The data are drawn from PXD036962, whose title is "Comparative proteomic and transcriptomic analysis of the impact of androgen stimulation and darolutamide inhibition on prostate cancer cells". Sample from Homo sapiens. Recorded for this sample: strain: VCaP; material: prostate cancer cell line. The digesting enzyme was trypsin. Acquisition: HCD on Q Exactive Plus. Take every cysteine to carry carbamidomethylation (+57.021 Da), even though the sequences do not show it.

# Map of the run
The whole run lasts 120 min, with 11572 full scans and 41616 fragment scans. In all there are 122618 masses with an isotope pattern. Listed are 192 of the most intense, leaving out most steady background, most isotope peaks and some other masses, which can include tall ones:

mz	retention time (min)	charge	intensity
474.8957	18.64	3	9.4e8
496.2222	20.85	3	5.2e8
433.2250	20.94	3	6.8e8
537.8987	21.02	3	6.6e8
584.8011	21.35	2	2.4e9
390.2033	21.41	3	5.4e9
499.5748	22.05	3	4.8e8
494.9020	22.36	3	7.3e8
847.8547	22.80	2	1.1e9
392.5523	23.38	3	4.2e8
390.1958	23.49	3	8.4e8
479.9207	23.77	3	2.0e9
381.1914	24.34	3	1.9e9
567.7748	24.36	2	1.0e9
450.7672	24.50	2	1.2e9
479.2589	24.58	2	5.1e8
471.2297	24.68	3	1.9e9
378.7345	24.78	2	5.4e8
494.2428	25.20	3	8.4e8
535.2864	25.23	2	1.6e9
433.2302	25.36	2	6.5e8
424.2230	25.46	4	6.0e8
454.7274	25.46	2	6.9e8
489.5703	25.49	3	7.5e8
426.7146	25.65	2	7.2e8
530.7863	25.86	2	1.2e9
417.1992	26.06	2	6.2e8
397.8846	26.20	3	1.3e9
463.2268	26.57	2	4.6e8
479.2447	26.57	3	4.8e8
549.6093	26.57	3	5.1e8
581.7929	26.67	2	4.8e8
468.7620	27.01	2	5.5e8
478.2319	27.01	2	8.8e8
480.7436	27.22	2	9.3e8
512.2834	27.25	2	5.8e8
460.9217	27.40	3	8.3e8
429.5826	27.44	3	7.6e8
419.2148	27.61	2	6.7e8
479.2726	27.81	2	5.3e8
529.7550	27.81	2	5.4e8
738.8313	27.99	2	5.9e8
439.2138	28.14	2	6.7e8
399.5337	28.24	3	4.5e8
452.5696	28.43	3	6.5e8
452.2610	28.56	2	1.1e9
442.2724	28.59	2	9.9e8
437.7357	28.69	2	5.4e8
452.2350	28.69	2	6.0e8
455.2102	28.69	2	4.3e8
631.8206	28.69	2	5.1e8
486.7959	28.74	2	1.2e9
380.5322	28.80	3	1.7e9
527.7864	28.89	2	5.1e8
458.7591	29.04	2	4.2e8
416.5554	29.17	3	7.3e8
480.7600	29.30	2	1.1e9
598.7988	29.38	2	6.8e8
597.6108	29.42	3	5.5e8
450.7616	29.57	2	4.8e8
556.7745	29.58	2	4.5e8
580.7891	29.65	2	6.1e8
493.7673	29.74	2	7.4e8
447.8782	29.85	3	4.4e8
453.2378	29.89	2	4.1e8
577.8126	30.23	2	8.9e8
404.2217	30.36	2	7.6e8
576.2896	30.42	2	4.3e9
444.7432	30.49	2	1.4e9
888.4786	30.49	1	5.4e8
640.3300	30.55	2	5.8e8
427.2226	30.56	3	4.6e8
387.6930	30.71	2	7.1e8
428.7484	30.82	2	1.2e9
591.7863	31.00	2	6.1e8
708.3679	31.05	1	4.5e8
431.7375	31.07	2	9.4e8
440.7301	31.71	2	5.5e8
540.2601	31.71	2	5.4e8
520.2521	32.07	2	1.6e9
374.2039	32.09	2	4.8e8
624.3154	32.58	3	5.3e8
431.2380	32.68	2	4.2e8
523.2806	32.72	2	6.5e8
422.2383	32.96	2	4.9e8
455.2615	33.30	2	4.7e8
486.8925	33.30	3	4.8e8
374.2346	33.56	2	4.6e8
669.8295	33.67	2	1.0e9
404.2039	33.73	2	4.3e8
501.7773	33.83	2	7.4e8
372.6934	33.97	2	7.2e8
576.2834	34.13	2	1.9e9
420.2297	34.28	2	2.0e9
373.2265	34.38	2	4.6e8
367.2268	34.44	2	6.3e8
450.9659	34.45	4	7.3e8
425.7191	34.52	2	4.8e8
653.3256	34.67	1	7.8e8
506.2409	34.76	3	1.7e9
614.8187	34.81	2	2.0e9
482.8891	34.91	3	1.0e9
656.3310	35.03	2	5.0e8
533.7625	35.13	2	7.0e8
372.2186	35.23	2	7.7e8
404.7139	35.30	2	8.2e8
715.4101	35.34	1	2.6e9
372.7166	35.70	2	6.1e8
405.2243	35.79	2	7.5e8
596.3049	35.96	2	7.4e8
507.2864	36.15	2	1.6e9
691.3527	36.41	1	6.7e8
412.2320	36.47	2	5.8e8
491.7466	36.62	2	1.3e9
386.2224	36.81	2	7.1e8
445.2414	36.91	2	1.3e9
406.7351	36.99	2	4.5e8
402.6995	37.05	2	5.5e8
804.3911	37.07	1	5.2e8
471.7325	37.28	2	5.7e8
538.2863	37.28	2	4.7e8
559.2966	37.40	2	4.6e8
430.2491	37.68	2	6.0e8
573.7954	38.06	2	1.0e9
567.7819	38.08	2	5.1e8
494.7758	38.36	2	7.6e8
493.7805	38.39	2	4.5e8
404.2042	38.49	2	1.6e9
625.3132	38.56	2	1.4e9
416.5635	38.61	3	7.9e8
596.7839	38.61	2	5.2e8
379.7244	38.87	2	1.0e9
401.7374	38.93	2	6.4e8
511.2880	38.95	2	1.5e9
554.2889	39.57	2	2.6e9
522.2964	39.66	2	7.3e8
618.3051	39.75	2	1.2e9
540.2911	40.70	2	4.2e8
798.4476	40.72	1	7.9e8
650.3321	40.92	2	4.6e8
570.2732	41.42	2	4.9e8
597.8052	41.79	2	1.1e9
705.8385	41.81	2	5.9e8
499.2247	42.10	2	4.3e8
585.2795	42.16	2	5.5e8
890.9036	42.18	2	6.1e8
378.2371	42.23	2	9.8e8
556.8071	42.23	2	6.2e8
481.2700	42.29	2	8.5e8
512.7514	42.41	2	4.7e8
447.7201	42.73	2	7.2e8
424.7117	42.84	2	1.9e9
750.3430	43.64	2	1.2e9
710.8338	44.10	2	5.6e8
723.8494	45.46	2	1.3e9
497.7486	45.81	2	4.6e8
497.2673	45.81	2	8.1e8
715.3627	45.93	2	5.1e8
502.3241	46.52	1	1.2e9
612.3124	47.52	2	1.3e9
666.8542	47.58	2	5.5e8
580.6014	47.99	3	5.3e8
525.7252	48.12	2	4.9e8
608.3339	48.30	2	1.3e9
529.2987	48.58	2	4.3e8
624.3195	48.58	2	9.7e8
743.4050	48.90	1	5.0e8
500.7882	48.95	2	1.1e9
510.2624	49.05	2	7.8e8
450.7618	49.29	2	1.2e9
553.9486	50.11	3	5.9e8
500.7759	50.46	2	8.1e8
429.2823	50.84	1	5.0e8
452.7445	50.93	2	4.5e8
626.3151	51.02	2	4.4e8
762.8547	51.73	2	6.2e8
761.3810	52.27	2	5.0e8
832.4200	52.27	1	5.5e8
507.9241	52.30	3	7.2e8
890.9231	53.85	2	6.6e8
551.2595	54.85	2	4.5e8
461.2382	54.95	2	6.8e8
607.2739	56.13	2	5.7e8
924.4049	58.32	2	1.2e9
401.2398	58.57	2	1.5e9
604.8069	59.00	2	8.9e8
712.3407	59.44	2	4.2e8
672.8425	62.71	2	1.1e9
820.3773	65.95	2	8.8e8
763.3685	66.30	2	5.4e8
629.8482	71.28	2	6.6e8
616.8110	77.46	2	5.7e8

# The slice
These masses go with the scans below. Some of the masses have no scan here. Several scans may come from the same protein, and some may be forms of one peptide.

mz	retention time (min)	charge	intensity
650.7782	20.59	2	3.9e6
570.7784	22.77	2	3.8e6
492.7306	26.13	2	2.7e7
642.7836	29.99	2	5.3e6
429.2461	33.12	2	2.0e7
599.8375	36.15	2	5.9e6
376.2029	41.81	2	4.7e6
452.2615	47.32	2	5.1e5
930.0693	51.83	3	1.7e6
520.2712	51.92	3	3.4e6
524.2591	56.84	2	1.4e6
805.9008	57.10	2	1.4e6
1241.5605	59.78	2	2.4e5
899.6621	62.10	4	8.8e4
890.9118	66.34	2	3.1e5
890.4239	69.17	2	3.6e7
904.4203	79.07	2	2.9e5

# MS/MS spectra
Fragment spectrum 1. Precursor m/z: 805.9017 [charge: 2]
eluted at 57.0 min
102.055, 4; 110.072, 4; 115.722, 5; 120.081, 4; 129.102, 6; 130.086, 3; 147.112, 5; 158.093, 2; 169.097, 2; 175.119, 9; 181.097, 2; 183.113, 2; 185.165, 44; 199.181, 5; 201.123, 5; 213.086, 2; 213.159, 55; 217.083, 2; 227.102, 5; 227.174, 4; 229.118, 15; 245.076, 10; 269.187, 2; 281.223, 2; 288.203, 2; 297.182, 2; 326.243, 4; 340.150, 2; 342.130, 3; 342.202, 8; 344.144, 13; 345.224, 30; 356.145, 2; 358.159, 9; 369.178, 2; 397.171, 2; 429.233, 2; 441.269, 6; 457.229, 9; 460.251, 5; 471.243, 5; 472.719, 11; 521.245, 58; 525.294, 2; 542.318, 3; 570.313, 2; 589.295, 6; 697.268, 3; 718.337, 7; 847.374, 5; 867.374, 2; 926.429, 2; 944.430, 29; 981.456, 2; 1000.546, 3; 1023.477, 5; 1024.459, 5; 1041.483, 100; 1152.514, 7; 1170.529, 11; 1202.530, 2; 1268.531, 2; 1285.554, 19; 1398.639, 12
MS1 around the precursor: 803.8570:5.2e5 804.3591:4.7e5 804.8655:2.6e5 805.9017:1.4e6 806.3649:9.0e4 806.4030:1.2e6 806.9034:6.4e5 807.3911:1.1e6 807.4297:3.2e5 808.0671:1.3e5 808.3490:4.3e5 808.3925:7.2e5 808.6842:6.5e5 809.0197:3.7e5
Proposed peptide: VLLDEPPEEEDGLR
Probability: 99%
Protein: Testis development-related protein (TDRP, Q86YL5)
Interpreted peaks:
m/z 1041.48: y9
m/z 521.25: y9++
m/z 213.16: b2
m/z 185.17: a2
m/z 345.22: y3
m/z 944.43: y8
m/z 1285.55: y11
m/z 229.12: internal LD
m/z 1398.64: y12
m/z 472.72: y8++
m/z 1170.53: y10
m/z 245.08: internal DE
m/z 358.16: internal LDE
m/z 175.12: y1
m/z 342.20: internal LLD
m/z 718.34: y6
m/z 1152.51: y10-H2O
m/z 589.30: y5
m/z 441.27: b4
m/z 1023.48: y9-H2O
m/z 460.25: y4
m/z 471.24: internal LLDE
m/z 1024.46: y9-NH3
m/z 847.37: y7
m/z 227.10: internal EP
m/z 199.18: internal LL-CO
m/z 201.12: internal LD-CO
m/z 102.06: imm E
m/z 227.17: internal LL
m/z 326.24: b3
m/z 342.13: internal DEP
m/z 542.32: a5
m/z 697.27: internal PPEEED
m/z 340.15: internal LDE-H2O
m/z 217.08: internal DE-CO
m/z 288.20: y2
m/z 1268.53: y11-NH3
m/z 926.43: y8-H2O
m/z 570.31: b5
m/z 356.15: internal PEE
m/z 158.09: y1-NH3

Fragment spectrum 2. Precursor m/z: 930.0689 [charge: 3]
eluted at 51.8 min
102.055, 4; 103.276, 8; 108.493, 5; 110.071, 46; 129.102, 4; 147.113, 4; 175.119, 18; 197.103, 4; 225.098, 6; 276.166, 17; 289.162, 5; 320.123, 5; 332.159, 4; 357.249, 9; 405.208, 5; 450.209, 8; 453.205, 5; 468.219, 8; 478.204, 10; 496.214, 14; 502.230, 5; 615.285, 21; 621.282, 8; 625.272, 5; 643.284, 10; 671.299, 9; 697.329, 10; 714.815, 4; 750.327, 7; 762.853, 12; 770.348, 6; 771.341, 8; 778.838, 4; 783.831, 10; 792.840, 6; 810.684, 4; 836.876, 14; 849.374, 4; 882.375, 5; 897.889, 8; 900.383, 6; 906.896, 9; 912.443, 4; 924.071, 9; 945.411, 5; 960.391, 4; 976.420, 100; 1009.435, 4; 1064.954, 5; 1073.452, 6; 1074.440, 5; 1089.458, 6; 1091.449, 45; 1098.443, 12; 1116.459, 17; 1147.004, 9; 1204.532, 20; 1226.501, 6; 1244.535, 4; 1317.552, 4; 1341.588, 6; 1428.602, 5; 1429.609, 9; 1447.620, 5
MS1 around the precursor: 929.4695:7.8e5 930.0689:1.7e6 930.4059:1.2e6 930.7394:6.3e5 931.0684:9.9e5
Proposed peptide: EATGHFQESEPFSHIDPEESEETR
Probability: 99%
Protein: Condensin complex subunit 1 (NCAPD2, Q15021)
Interpreted peaks:
m/z 976.42: y8
m/z 110.07: imm H
m/z 1091.45: y9
m/z 615.29: a6
m/z 1204.53: y10
m/z 175.12: y1
m/z 276.17: y2
m/z 1116.46: b10
m/z 836.88: y14++
m/z 496.21: b5
m/z 1098.44: b10-H2O
m/z 478.20: b5-H2O
m/z 783.83: b14-H2O++
m/z 643.28: b6
m/z 697.33: internal PFSHID
m/z 671.30: y11++
m/z 1147.00: y19++
m/z 1429.61: b13-H2O
m/z 924.07: precursor-H2O+++
m/z 906.90: b16++
m/z 771.34: b7
m/z 621.28: y5
m/z 468.22: a5
m/z 897.89: b16-H2O++
m/z 750.33: y6
m/z 792.84: b14++
m/z 1341.59: y11
m/z 225.10: internal SH
m/z 900.38: b8
m/z 882.38: b8-H2O
m/z 1447.62: b13
m/z 453.21: internal SHID
m/z 625.27: b6-H2O
m/z 405.21: y3
m/z 1064.95: y18-NH3++
m/z 714.82: y12++
m/z 1009.44: y17++
m/z 332.16: internal PFS
m/z 197.10: internal SH-CO
m/z 849.37: b15++
m/z 102.06: a1

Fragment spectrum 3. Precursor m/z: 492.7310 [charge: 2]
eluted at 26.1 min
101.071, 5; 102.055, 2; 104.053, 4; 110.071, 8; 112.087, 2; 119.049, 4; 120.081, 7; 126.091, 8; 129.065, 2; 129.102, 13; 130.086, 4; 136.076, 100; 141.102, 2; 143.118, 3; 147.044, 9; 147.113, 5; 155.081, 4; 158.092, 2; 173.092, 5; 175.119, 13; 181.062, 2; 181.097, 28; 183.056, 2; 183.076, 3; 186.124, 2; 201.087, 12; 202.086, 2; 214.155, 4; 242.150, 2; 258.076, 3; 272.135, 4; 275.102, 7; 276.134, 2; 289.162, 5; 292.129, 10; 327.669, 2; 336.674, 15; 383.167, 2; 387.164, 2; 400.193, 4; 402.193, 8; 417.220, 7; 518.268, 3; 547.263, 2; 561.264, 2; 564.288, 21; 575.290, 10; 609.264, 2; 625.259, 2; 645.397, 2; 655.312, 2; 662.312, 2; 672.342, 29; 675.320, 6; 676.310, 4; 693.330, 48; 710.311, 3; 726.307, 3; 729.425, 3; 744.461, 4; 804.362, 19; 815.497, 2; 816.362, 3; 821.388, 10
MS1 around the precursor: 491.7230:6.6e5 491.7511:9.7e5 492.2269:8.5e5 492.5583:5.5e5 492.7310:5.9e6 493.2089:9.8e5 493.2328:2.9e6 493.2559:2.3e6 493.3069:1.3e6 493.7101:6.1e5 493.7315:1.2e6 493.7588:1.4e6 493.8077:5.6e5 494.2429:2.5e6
Proposed peptide: YQEFQNR
Probability: 99%
Protein: 1-phosphatidylinositol 4,5-bisphosphate phosphodiesterase beta-3 (PLCB3, Q01970) (or a close relative)
Interpreted peaks:
m/z 136.08: imm Y
m/z 693.33: y5
m/z 564.29: y4
m/z 804.36: y6-NH3
m/z 175.12: y1
m/z 292.13: b2
m/z 821.39: y6
m/z 402.19: y6-H2O++
m/z 120.08: imm F
m/z 275.10: b2-NH3
m/z 417.22: y3
m/z 675.32: y5-H2O
m/z 101.07: imm Q
m/z 289.16: y2
m/z 272.14: y2-NH3
m/z 400.19: y3-NH3
m/z 676.31: y5-NH3
m/z 547.26: y4-NH3
m/z 158.09: y1-NH3
m/z 102.06: imm E
m/z 276.13: internal FQ
m/z 112.09: imm R-NH3

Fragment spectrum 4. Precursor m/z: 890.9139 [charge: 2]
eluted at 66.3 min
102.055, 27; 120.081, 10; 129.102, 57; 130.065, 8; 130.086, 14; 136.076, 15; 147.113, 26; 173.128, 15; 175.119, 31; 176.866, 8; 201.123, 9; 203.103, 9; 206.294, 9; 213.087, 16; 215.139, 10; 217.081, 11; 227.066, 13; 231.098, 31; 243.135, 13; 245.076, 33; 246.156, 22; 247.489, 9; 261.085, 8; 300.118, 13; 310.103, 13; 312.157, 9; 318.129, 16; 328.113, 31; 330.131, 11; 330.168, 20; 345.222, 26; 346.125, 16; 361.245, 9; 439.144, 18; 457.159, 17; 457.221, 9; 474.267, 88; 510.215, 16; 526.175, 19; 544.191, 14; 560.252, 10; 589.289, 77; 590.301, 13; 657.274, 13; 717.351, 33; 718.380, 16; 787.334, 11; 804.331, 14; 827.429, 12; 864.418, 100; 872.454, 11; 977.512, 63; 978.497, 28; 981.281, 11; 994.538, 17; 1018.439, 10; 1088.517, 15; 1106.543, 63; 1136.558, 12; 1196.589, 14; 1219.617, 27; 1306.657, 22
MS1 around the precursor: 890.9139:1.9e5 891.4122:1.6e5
Proposed peptide: EDTESLEIFQN[Deamidated]EVAR
Probability: 99%
Protein: Endoplasmic reticulum resident protein 44 (ERP44, Q9BS26)
Interpreted peaks:
m/z 864.42: y7
m/z 474.27: y4
m/z 589.29: y5
m/z 977.51: y8
m/z 1106.54: y9
m/z 245.08: b2
m/z 717.35: y6
m/z 231.10: internal TE
m/z 328.11: b3-H2O
m/z 175.12: y1
m/z 1219.62: y10
m/z 102.06: a1
m/z 345.22: y3
m/z 1306.66: y11
m/z 246.16: y2
m/z 330.17: internal ESL
m/z 457.16: b4-H2O
m/z 346.13: b3
m/z 213.09: internal TE-H2O
m/z 318.13: a3
m/z 1088.52: y9-H2O
m/z 173.13: internal SL-CO
m/z 804.33: b7
m/z 544.19: b5-H2O
m/z 657.27: b6-H2O
m/z 227.07: b2-H2O
m/z 243.14: internal LE
m/z 217.08: a2
m/z 120.08: imm F
m/z 215.14: internal LE-CO
m/z 312.16: internal ESL-H2O
m/z 201.12: internal SL
m/z 203.10: internal TE-CO

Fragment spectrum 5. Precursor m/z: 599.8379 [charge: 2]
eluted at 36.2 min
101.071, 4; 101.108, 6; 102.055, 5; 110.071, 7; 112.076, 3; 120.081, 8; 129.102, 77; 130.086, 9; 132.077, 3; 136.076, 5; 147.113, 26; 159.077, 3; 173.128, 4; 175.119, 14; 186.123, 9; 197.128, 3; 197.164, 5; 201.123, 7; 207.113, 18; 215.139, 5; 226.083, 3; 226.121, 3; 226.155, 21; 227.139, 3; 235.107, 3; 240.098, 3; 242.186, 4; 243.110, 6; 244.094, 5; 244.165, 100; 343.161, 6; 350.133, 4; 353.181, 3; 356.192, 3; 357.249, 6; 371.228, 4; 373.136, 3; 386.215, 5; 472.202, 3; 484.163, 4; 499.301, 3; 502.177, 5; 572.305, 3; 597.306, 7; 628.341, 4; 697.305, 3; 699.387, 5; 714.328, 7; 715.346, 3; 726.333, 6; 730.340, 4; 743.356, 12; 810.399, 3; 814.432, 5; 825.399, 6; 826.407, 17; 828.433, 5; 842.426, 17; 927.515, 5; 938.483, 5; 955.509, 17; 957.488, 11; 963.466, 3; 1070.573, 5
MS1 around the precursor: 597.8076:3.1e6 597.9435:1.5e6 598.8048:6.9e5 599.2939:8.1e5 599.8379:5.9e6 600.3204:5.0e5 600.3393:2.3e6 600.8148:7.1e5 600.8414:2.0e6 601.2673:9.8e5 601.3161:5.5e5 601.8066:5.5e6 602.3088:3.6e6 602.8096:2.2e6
Proposed peptide: KLEENEVIPK
Probability: 99%
Protein: Syndecan-4 (SDC4, P31431)
Interpreted peaks:
m/z 244.17: y2
m/z 129.10: y1-H2O
m/z 147.11: y1
m/z 226.16: y2-H2O
m/z 842.43: b7
m/z 955.51: b8
m/z 743.36: b6
m/z 957.49: y8
m/z 130.09: y1-NH3
m/z 726.33: b6-NH3
m/z 101.11: a1
m/z 357.25: y3
m/z 343.16: internal NEV
m/z 825.40: b7-NH3
m/z 1070.57: y9
m/z 927.52: a8
m/z 814.43: a7
m/z 102.06: imm E
m/z 502.18: internal EENE
m/z 244.09: internal EN
m/z 938.48: b8-NH3
m/z 242.19: b2
m/z 371.23: b3
m/z 226.08: internal EN-H2O
m/z 373.14: internal EEN
m/z 472.20: internal ENEV
m/z 227.14: y2-NH3

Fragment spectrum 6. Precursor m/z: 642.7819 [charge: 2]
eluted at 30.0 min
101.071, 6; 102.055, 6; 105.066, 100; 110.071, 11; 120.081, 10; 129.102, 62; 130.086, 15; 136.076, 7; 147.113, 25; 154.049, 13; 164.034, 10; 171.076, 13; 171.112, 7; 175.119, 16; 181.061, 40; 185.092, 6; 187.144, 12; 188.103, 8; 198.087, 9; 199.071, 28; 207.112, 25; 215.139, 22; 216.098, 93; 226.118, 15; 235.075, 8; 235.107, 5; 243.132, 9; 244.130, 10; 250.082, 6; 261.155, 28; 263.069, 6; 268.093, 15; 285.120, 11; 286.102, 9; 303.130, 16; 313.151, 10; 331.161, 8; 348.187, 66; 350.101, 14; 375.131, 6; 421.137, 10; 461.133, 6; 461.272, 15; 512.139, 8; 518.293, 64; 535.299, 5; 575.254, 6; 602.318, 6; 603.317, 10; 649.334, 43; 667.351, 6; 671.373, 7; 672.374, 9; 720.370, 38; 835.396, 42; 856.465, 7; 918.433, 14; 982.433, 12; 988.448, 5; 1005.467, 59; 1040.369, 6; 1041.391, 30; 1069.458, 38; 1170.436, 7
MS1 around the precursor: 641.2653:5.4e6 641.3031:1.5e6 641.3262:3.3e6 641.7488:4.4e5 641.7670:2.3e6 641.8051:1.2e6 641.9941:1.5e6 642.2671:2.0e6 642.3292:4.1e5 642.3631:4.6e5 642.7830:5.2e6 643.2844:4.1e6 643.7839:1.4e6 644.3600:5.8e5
Proposed peptide: SQSM[Oxidation]DAMGLSNK
Probability: 99%
Protein: Rap1 GTPase-activating protein 1 (RAP1GAP, P47736)
Interpreted peaks:
m/z 216.10: b2
m/z 348.19: y3
m/z 518.29: y5
m/z 129.10: y1-H2O
m/z 1005.47: y10-CH4SO
m/z 649.33: y6
m/z 835.40: y8
m/z 720.37: y7
m/z 1069.46: y10
m/z 199.07: b2-NH3
m/z 261.16: y2
m/z 147.11: y1
m/z 303.13: b3
m/z 130.09: y1-NH3
m/z 461.27: y4
m/z 918.43: y9-CH4SO
m/z 350.10: internal SM[Oxidation]D
m/z 982.43: y9
m/z 285.12: b3-H2O
m/z 244.13: y2-NH3
m/z 421.14: internal SM[Oxidation]DA
m/z 286.10: b3-NH3
m/z 198.09: b2-H2O
m/z 235.08: internal SM[Oxidation]
m/z 331.16: y3-NH3
m/z 188.10: a2
m/z 171.11: internal GL
m/z 101.07: imm Q
m/z 375.13: internal DAMG
m/z 263.07: internal M[Oxidation]D

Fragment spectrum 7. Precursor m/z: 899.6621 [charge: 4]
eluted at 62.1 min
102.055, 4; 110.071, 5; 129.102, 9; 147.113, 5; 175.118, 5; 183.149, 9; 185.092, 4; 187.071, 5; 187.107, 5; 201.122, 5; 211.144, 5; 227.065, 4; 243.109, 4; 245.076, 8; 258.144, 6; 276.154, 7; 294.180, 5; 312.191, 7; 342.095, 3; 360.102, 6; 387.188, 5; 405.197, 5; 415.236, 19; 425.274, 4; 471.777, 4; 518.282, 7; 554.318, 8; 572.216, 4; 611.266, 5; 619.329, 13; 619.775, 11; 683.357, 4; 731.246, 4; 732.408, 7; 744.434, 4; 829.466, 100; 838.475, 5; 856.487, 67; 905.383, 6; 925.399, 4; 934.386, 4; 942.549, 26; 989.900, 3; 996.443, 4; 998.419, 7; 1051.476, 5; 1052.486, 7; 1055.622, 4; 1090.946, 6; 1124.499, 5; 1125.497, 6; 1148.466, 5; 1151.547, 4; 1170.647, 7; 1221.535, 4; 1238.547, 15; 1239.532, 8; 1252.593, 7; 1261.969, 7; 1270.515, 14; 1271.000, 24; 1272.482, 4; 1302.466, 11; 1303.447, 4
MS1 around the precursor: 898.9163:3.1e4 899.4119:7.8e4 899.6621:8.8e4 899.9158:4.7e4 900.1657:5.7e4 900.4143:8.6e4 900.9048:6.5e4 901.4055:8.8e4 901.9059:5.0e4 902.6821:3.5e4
Proposed peptide: HKETNNSNAQNPSEEEGEGQDEDILPLTLEEK picked at isotope +1
Probability: 98%
Protein: 52 kDa repressor of the inhibitor of the protein kinase (THAP12, O43422)
Interpreted peaks:
m/z 829.47: y7
m/z 942.55: y8
m/z 415.24: y7++
m/z 1238.55: b11
m/z 1270.52: b23++
m/z 619.33: y5
m/z 619.78: b11++
m/z 129.10: y1-H2O
m/z 183.15: internal LP-CO
m/z 554.32: internal PLTLE
m/z 245.08: internal DE
m/z 1170.65: y10
m/z 998.42: b18++
m/z 518.28: y4
m/z 732.41: y6
m/z 276.15: y2
m/z 1261.97: b23-NH3++
m/z 312.19: internal PLT
m/z 258.14: y2-H2O
m/z 1125.50: b10 isotope
m/z 360.10: internal DED
m/z 905.38: b16++
m/z 1090.95: b20++
m/z 211.14: internal LP
m/z 187.07: internal EG
m/z 405.20: y3
m/z 110.07: imm H
m/z 147.11: y1
m/z 611.27: b11-NH3++
m/z 294.18: internal PLT-H2O
m/z 1148.47: b21++
m/z 1124.50: b10
m/z 387.19: y3-H2O
m/z 683.36: internal PLTLEE
m/z 227.07: internal DE-H2O
m/z 572.22: internal PSEEE
m/z 1221.54: b11-NH3
m/z 102.06: imm E
m/z 425.27: internal LPLT
m/z 1055.62: y9
m/z 996.44: b9
m/z 243.11: internal QN
m/z 471.78: y8++
m/z 925.40: b8
m/z 185.09: internal PS
m/z 989.90: b18-NH3++
m/z 342.10: internal DED-H2O

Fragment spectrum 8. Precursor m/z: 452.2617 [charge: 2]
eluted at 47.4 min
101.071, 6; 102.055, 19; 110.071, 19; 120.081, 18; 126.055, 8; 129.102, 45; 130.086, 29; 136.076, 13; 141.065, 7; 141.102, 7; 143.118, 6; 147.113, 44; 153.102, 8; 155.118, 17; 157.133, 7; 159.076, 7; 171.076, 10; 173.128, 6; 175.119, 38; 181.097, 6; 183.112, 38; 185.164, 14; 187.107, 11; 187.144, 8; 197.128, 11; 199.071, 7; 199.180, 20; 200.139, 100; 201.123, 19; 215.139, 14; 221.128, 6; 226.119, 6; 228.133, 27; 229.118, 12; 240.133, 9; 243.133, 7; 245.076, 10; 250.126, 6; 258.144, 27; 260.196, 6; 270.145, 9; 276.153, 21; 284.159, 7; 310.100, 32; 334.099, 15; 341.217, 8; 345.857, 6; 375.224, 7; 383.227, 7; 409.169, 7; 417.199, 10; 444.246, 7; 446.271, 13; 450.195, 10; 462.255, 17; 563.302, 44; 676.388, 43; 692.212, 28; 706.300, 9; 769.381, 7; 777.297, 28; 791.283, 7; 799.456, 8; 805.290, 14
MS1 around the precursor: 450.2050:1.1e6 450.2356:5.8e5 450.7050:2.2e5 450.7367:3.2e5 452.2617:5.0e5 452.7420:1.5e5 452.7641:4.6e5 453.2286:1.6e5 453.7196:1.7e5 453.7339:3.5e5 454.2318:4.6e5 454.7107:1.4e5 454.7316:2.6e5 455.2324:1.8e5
Proposed peptide: NLITSVEK
Probability: 99%
Protein: Toll-like receptor 3 (TLR3, O15455)
Interpreted peaks:
m/z 200.14: a2
m/z 129.10: y1-H2O
m/z 147.11: y1
m/z 563.30: y5
m/z 676.39: y6
m/z 130.09: y1-NH3
m/z 258.14: y2-H2O
m/z 228.13: b2
m/z 276.15: y2
m/z 102.06: imm E
m/z 462.26: y4
m/z 417.20: internal TSVE
m/z 341.22: b3
m/z 444.25: y4-H2O
m/z 375.22: y3

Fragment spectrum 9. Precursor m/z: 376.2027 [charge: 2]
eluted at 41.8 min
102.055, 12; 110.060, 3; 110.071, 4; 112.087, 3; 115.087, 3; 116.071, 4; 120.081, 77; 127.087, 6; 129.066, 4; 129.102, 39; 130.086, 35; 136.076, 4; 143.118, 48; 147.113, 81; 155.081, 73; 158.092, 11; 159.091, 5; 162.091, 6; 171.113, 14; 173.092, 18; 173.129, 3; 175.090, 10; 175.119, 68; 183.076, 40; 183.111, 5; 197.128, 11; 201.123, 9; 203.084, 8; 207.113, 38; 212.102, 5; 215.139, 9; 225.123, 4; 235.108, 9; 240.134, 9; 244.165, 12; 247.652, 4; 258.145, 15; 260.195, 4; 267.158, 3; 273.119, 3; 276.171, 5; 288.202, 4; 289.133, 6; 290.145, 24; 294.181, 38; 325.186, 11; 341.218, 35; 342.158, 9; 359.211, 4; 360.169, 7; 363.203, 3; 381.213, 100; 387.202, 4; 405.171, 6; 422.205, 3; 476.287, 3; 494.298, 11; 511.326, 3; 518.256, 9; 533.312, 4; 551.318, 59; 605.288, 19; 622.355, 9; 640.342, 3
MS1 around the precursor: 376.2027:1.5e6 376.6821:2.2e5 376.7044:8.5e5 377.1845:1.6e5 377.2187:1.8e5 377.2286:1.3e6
Proposed peptide: EAGLSFK
Probability: 99%
Protein: MAGUK p55 subfamily member 7 (MPP7, Q5T2T1)
Interpreted peaks:
m/z 381.21: y3
m/z 147.11: y1
m/z 120.08: imm F
m/z 551.32: y5
m/z 143.12: internal GL-CO
m/z 183.08: b2-H2O
m/z 129.10: y1-H2O
m/z 294.18: y2
m/z 207.11: internal SF-CO
m/z 130.09: y1-NH3
m/z 605.29: b6
m/z 173.09: a2
m/z 258.15: internal GLS
m/z 171.11: internal GL
m/z 102.06: a1
m/z 494.30: y4
m/z 235.11: internal SF
m/z 622.36: y6
m/z 201.12: internal LS
m/z 240.13: internal GLS-H2O
m/z 183.11: internal LS-H2O
m/z 276.17: y2-H2O
m/z 129.07: internal AG
m/z 533.31: y5-H2O
m/z 247.65: y4++
m/z 476.29: y4-H2O
m/z 267.16: y5-H2O++
m/z 173.13: internal LS-CO
m/z 363.20: y3-H2O

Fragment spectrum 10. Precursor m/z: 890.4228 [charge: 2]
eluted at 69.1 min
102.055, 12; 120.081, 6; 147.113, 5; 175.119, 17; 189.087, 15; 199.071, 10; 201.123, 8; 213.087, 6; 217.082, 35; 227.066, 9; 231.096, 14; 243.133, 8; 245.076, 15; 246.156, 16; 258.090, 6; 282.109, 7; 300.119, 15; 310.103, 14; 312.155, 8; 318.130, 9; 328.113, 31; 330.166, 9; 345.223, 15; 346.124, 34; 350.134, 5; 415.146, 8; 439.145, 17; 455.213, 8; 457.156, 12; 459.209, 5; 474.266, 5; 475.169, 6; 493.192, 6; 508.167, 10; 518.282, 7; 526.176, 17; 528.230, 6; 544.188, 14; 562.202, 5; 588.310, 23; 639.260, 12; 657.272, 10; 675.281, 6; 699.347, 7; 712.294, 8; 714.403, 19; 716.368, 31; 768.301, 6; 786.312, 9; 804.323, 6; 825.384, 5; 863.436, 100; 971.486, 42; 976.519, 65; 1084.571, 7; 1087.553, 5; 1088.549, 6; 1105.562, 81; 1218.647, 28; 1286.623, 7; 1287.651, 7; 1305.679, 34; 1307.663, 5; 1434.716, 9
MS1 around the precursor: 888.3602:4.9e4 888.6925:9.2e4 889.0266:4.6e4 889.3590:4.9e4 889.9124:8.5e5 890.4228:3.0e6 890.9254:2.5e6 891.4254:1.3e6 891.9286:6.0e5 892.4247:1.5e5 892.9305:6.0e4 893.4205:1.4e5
Against scan 4, the neutral mass is about 0.98 Da lighter. The peaks in common include scan 4's b2, b3, b7, y1, y2, y3 and y4. Moved by the same mass: that scan's y5 to 588.31, y6 to 716.37, y7 to 863.44, y8 to 976.52, y9 to 1105.56.
Proposed peptide: EDTESLEIFQNEVAR
Probability: 99%
Protein: Endoplasmic reticulum resident protein 44 (ERP44, Q9BS26)
Interpreted peaks:
m/z 863.44: y7
m/z 1105.56: y9
m/z 976.52: y8
m/z 217.08: a2
m/z 346.12: b3
m/z 1305.68: y11
m/z 716.37: y6
m/z 328.11: b3-H2O
m/z 1218.65: y10
m/z 588.31: y5
m/z 175.12: y1
m/z 246.16: y2
m/z 245.08: b2
m/z 345.22: y3
m/z 231.10: internal TE
m/z 544.19: b5-H2O
m/z 457.16: b4-H2O
m/z 102.06: a1
m/z 657.27: b6-H2O
m/z 227.07: b2-H2O
m/z 330.17: internal ESL
m/z 318.13: a3
m/z 1434.72: y12
m/z 786.31: b7-H2O
m/z 312.16: internal ESL-H2O
m/z 201.12: internal SL
m/z 243.13: internal LE
m/z 699.35: y6-NH3
m/z 213.09: internal TE-H2O
m/z 1088.55: y9-H2O isotope
m/z 804.32: b7
m/z 675.28: b6
m/z 120.08: imm F
m/z 475.17: b4
m/z 562.20: b5
m/z 474.27: y4
m/z 459.21: internal ESLE
m/z 1087.55: y9-H2O
Apparently also in the isolation window: SEEFSDLPCPVEEIK, 2+, precursor 889.91. Ions: y1 147.11, b4 493.19, y4 518.28, y6 714.40, y8 971.49, y9 1084.57, y11 1286.62

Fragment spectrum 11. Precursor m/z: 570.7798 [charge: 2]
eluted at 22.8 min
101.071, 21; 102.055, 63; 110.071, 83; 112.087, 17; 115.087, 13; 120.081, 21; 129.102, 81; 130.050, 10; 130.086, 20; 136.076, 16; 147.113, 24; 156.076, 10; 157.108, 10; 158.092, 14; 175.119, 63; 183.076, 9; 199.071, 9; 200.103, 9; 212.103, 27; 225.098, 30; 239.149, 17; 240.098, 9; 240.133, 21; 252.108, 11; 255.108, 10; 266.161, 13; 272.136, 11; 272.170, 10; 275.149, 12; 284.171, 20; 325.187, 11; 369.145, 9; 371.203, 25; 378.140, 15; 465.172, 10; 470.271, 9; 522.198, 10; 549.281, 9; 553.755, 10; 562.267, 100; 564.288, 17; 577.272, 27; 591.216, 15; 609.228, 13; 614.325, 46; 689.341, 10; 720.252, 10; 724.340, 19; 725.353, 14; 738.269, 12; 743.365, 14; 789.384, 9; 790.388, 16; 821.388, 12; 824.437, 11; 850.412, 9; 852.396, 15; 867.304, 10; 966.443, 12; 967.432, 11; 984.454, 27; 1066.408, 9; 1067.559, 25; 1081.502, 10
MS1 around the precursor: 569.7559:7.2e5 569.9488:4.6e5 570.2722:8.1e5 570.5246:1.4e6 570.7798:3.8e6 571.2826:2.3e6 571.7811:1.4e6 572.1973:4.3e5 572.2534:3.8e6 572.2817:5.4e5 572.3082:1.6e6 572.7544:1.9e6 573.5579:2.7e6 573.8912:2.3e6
Compared with scan 3, the neutral mass is about 156.10 Da heavier. Shared peaks include that scan's y1, y4 and y6.
Proposed peptide: RYQEFQNR
Probability: 99%
Protein: 1-phosphatidylinositol 4,5-bisphosphate phosphodiesterase beta-3 (PLCB3, Q01970)
Interpreted peaks:
m/z 562.27: precursor-NH3++
m/z 102.06: imm E
m/z 175.12: y1
m/z 577.27: b4
m/z 984.45: y7
m/z 101.07: imm Q
m/z 120.08: imm F
m/z 724.34: b5
m/z 564.29: y4
m/z 112.09: imm R-NH3
m/z 136.08: imm Y
m/z 852.40: b6
m/z 158.09: y1-NH3
m/z 966.44: b7
m/z 821.39: y6
m/z 967.43: y7-NH3
m/z 272.14: y2-NH3
m/z 157.11: y1-H2O
m/z 549.28: a4
Apparently also in the isolation window: QEHSGSEEAQKPNLEGSVSHK, 4+, precursor 570.27. Ions: y1 147.11, y2 284.17, y3 371.20, y4 470.27, y6 614.33, y7 743.37

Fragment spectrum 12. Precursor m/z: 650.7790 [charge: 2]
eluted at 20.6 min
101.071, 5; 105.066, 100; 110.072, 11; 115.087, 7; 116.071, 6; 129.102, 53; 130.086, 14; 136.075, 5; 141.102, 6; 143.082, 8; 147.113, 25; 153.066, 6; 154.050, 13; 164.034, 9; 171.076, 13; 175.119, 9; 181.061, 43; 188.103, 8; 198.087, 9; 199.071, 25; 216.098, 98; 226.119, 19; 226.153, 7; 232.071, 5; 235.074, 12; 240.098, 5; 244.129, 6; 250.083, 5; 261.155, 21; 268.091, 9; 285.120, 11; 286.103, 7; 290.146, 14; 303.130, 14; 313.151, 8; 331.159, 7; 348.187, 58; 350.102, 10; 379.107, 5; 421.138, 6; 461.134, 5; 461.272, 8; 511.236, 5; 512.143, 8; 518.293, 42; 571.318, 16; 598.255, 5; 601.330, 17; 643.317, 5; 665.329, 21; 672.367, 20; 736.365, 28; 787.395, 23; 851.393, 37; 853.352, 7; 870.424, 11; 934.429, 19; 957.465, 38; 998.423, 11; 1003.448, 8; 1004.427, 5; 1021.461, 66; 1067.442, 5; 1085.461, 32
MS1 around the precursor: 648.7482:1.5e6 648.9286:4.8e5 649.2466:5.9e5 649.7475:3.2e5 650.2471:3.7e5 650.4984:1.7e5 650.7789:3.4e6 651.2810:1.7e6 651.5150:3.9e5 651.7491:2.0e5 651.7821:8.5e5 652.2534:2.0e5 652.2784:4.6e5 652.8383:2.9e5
Relative to scan 6, this peptide measures about 15.99 Da heavier. Shared peaks include that scan's b2, b3, y1, y2, y3, y4 and y5. Shifted by that mass: that scan's y6 to 665.33, y7 to 736.37, y8 to 851.39, y9 to 998.42, y10 to 1085.46.
Proposed peptide: SQSM[Oxidation]DAM[Oxidation]GLSNK
Probability: 99%
Protein: Rap1 GTPase-activating protein 1 (RAP1GAP, P47736)
Interpreted peaks:
m/z 216.10: b2
m/z 1021.46: y10-CH4SO
m/z 348.19: y3
m/z 129.10: y1-H2O
m/z 518.29: y5
m/z 851.39: y8
m/z 1085.46: y10
m/z 736.37: y7
m/z 147.11: y1
m/z 199.07: b2-NH3
m/z 787.40: y8-CH4SO
m/z 261.16: y2
m/z 665.33: y6
m/z 672.37: y7-CH4SO
m/z 934.43: y9-CH4SO
m/z 601.33: y6-CH4SO
m/z 130.09: y1-NH3
m/z 303.13: b3
m/z 235.07: internal SM[Oxidation]
m/z 285.12: b3-H2O
m/z 998.42: y9
m/z 350.10: internal SM[Oxidation]D
m/z 198.09: b2-H2O
m/z 461.27: y4
m/z 188.10: a2
m/z 331.16: y3-NH3
m/z 286.10: b3-NH3
m/z 244.13: y2-NH3
m/z 421.14: internal SM[Oxidation]DA
m/z 598.26: y11-H2O++
m/z 101.07: imm Q
m/z 1067.44: y10-H2O

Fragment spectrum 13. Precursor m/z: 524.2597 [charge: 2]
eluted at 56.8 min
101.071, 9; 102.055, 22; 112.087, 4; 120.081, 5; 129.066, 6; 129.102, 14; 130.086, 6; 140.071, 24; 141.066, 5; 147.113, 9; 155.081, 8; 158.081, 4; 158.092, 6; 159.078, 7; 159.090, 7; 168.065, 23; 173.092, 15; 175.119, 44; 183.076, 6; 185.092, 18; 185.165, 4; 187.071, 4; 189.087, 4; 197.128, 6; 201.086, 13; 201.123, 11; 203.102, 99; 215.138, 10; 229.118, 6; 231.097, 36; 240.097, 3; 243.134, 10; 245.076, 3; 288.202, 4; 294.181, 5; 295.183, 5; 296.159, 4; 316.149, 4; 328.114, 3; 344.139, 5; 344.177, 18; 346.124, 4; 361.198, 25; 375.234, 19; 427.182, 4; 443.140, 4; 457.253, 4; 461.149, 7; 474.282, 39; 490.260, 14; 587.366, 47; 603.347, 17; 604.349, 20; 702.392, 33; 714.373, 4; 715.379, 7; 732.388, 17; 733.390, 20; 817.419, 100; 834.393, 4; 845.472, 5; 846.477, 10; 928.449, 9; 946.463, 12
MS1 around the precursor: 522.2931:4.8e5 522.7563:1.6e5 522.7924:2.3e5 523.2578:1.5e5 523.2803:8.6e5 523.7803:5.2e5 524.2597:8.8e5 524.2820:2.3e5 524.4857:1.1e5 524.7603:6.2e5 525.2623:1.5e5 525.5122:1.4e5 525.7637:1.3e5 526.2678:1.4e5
Proposed peptide: TEDDIIWR
Probability: 99%
Protein: Cytochrome b5 reductase 4 (CYB5R4, Q7L1T6)
Interpreted peaks:
m/z 817.42: y6
m/z 203.10: a2
m/z 587.37: y4
m/z 175.12: y1
m/z 474.28: y3
m/z 231.10: b2
m/z 702.39: y5
m/z 361.20: y2
m/z 102.06: imm E
m/z 946.46: y7
m/z 201.12: internal DI-CO
m/z 928.45: y7-H2O
m/z 461.15: b4
m/z 159.09: imm W
m/z 229.12: internal DI
m/z 158.09: y1-NH3
m/z 112.09: imm R-NH3
m/z 443.14: b4-H2O
m/z 346.12: b3
m/z 457.25: y3-NH3
m/z 328.11: b3-H2O
m/z 245.08: internal ED

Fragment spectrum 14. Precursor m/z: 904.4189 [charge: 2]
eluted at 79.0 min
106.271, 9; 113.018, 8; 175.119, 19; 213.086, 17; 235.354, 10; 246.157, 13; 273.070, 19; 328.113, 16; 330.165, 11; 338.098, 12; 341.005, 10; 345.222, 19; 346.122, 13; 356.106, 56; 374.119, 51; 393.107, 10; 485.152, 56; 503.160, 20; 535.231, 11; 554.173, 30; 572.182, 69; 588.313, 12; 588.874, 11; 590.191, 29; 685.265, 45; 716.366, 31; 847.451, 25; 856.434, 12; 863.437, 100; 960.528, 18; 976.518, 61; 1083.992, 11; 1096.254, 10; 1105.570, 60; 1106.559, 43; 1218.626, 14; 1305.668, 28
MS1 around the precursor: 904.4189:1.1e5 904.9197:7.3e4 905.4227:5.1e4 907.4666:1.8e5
Against scan 10, the neutral mass is about 27.99 Da heavier. Shared peaks include that scan's y3, y5, y6, y7, y8, y9, y10 and y11. Shifted by that mass: scan 10's b2 to 273.07, b3 to 374.12, b4 to 503.16, b5 to 590.19.
Proposed peptide: [Formyl]-EDTESLEIFQNEVAR
Probability: 90%
Protein: Endoplasmic reticulum resident protein 44 (ERP44, Q9BS26)
Interpreted peaks:
m/z 863.44: y7
m/z 572.18: b5-H2O
m/z 976.52: y8
m/z 1105.57: y9
m/z 356.11: b3-H2O
m/z 485.15: b4-H2O
m/z 374.12: b3
m/z 685.27: b6-H2O
m/z 716.37: y6
m/z 590.19: b5
m/z 1305.67: y11
m/z 503.16: b4
m/z 345.22: y3
m/z 273.07: b2
m/z 175.12: y1
m/z 1218.63: y10
m/z 246.16: y2
m/z 346.12: a3
m/z 588.31: y5
m/z 330.17: internal ESL

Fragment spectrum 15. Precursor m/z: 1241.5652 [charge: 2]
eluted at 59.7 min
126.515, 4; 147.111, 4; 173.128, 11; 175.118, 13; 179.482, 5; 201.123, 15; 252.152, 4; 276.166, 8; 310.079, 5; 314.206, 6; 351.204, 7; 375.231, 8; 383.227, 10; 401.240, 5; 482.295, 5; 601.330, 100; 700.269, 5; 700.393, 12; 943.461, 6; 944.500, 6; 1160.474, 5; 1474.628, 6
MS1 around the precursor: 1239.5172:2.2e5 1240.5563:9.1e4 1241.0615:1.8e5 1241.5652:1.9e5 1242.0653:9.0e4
Proposed peptide: SLLSVSSGM[Oxidation]EGDNEDNEVPEVTR picked at isotope +2
Probability: 75%
Competing matches: SLLSVSSGM[Oxidation]EGDN[Deamidated]EDNEVPEVTR picked at isotope +1, probability 5%; SLLSVSSGM[Oxidation]EGDNEDN[Deamidated]EVPEVTR picked at isotope +1, probability 5%
Protein: Phosphoinositide 3-kinase adapter protein 1 (PIK3AP1, Q6ZUJ8)
Interpreted peaks (first sequence):
m/z 601.33: y5
m/z 201.12: b2
m/z 175.12: y1
m/z 700.39: y6
m/z 173.13: a2
m/z 383.23: b4-H2O
m/z 276.17: y2
m/z 375.23: y3
m/z 314.21: b3
m/z 482.30: b5-H2O
m/z 401.24: b4

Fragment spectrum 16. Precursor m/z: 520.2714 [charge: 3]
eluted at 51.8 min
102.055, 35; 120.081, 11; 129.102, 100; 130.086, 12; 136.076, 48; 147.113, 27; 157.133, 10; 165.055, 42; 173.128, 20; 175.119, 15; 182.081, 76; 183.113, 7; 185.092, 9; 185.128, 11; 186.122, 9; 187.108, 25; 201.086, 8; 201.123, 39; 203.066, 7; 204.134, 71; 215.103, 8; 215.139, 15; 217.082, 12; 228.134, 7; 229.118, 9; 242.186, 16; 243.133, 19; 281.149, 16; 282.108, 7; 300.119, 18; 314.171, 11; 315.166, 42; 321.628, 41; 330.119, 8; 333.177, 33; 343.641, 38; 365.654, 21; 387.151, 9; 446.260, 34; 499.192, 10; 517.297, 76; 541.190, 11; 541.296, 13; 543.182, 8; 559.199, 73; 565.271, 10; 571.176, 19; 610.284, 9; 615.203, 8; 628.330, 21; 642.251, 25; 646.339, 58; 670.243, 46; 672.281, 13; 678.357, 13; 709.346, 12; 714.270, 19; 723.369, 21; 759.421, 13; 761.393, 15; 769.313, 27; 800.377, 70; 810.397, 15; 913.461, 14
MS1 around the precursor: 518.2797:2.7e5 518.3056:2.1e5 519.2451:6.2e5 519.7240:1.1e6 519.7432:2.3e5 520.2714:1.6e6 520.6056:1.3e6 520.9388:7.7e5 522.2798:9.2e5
Proposed peptide: KLPSDSGDLEALEGK
Probability: 99%
Protein: Ribosome quality control complex subunit NEMF (NEMF, O60524)
Interpreted peaks:
m/z 129.10: y1-H2O
m/z 517.30: y5
m/z 559.20: internal PSDSGD
m/z 204.13: y2
m/z 800.38: b8
m/z 646.34: y6
m/z 315.17: y3-H2O
m/z 102.06: imm E
m/z 446.26: y4
m/z 333.18: y3
m/z 147.11: y1
m/z 187.11: y2-NH3
m/z 628.33: b6
m/z 300.12: internal PSD
m/z 242.19: b2
m/z 913.46: b9
m/z 759.42: y7
m/z 541.30: b5
m/z 130.09: y1-NH3
m/z 314.17: internal LEA
m/z 387.15: internal PSDS
m/z 186.12: y2-H2O
m/z 282.11: internal PSD-H2O

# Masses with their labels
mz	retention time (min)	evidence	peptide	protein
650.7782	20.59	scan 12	SQSM[Oxidation]DAM[Oxidation]GLSNK	RAP1GAP
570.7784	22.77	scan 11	RYQEFQNR	PLCB3
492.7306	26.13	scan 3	YQEFQNR	PLCB3 (or a close relative)
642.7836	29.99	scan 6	SQSM[Oxidation]DAMGLSNK	RAP1GAP
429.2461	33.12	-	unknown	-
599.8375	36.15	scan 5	KLEENEVIPK	SDC4
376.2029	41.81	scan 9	EAGLSFK	MPP7
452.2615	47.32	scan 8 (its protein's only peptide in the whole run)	NLITSVEK	TLR3 (rests on one peptide)
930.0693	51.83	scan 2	EATGHFQESEPFSHIDPEESEETR	NCAPD2
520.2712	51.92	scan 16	KLPSDSGDLEALEGK	NEMF
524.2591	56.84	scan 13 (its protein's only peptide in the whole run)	TEDDIIWR	CYB5R4 (rests on one peptide)
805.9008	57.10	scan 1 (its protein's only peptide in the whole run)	VLLDEPPEEEDGLR	TDRP (rests on one peptide)
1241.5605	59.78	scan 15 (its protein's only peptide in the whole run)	SLLSVSSGM[Oxidation]EGDNEDNEVPEVTR picked at isotope +2 (uncertain)	PIK3AP1 (rests on one peptide)
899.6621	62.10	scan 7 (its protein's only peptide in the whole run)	HKETNNSNAQNPSEEEGEGQDEDILPLTLEEK picked at isotope +1	THAP12 (rests on one peptide)
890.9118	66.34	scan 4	EDTESLEIFQN[Deamidated]EVAR	ERP44
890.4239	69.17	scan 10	EDTESLEIFQNEVAR	ERP44
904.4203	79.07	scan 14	[Formyl]-EDTESLEIFQNEVAR	ERP44

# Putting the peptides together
- Scans 3 and 11: 2 peptides of 1-phosphatidylinositol 4,5-bisphosphate phosphodiesterase beta-3 (PLCB3, Q01970). These scans cover residues 1030-1037 of its 1234 residues. 1 of the peptides could also come from a close relative.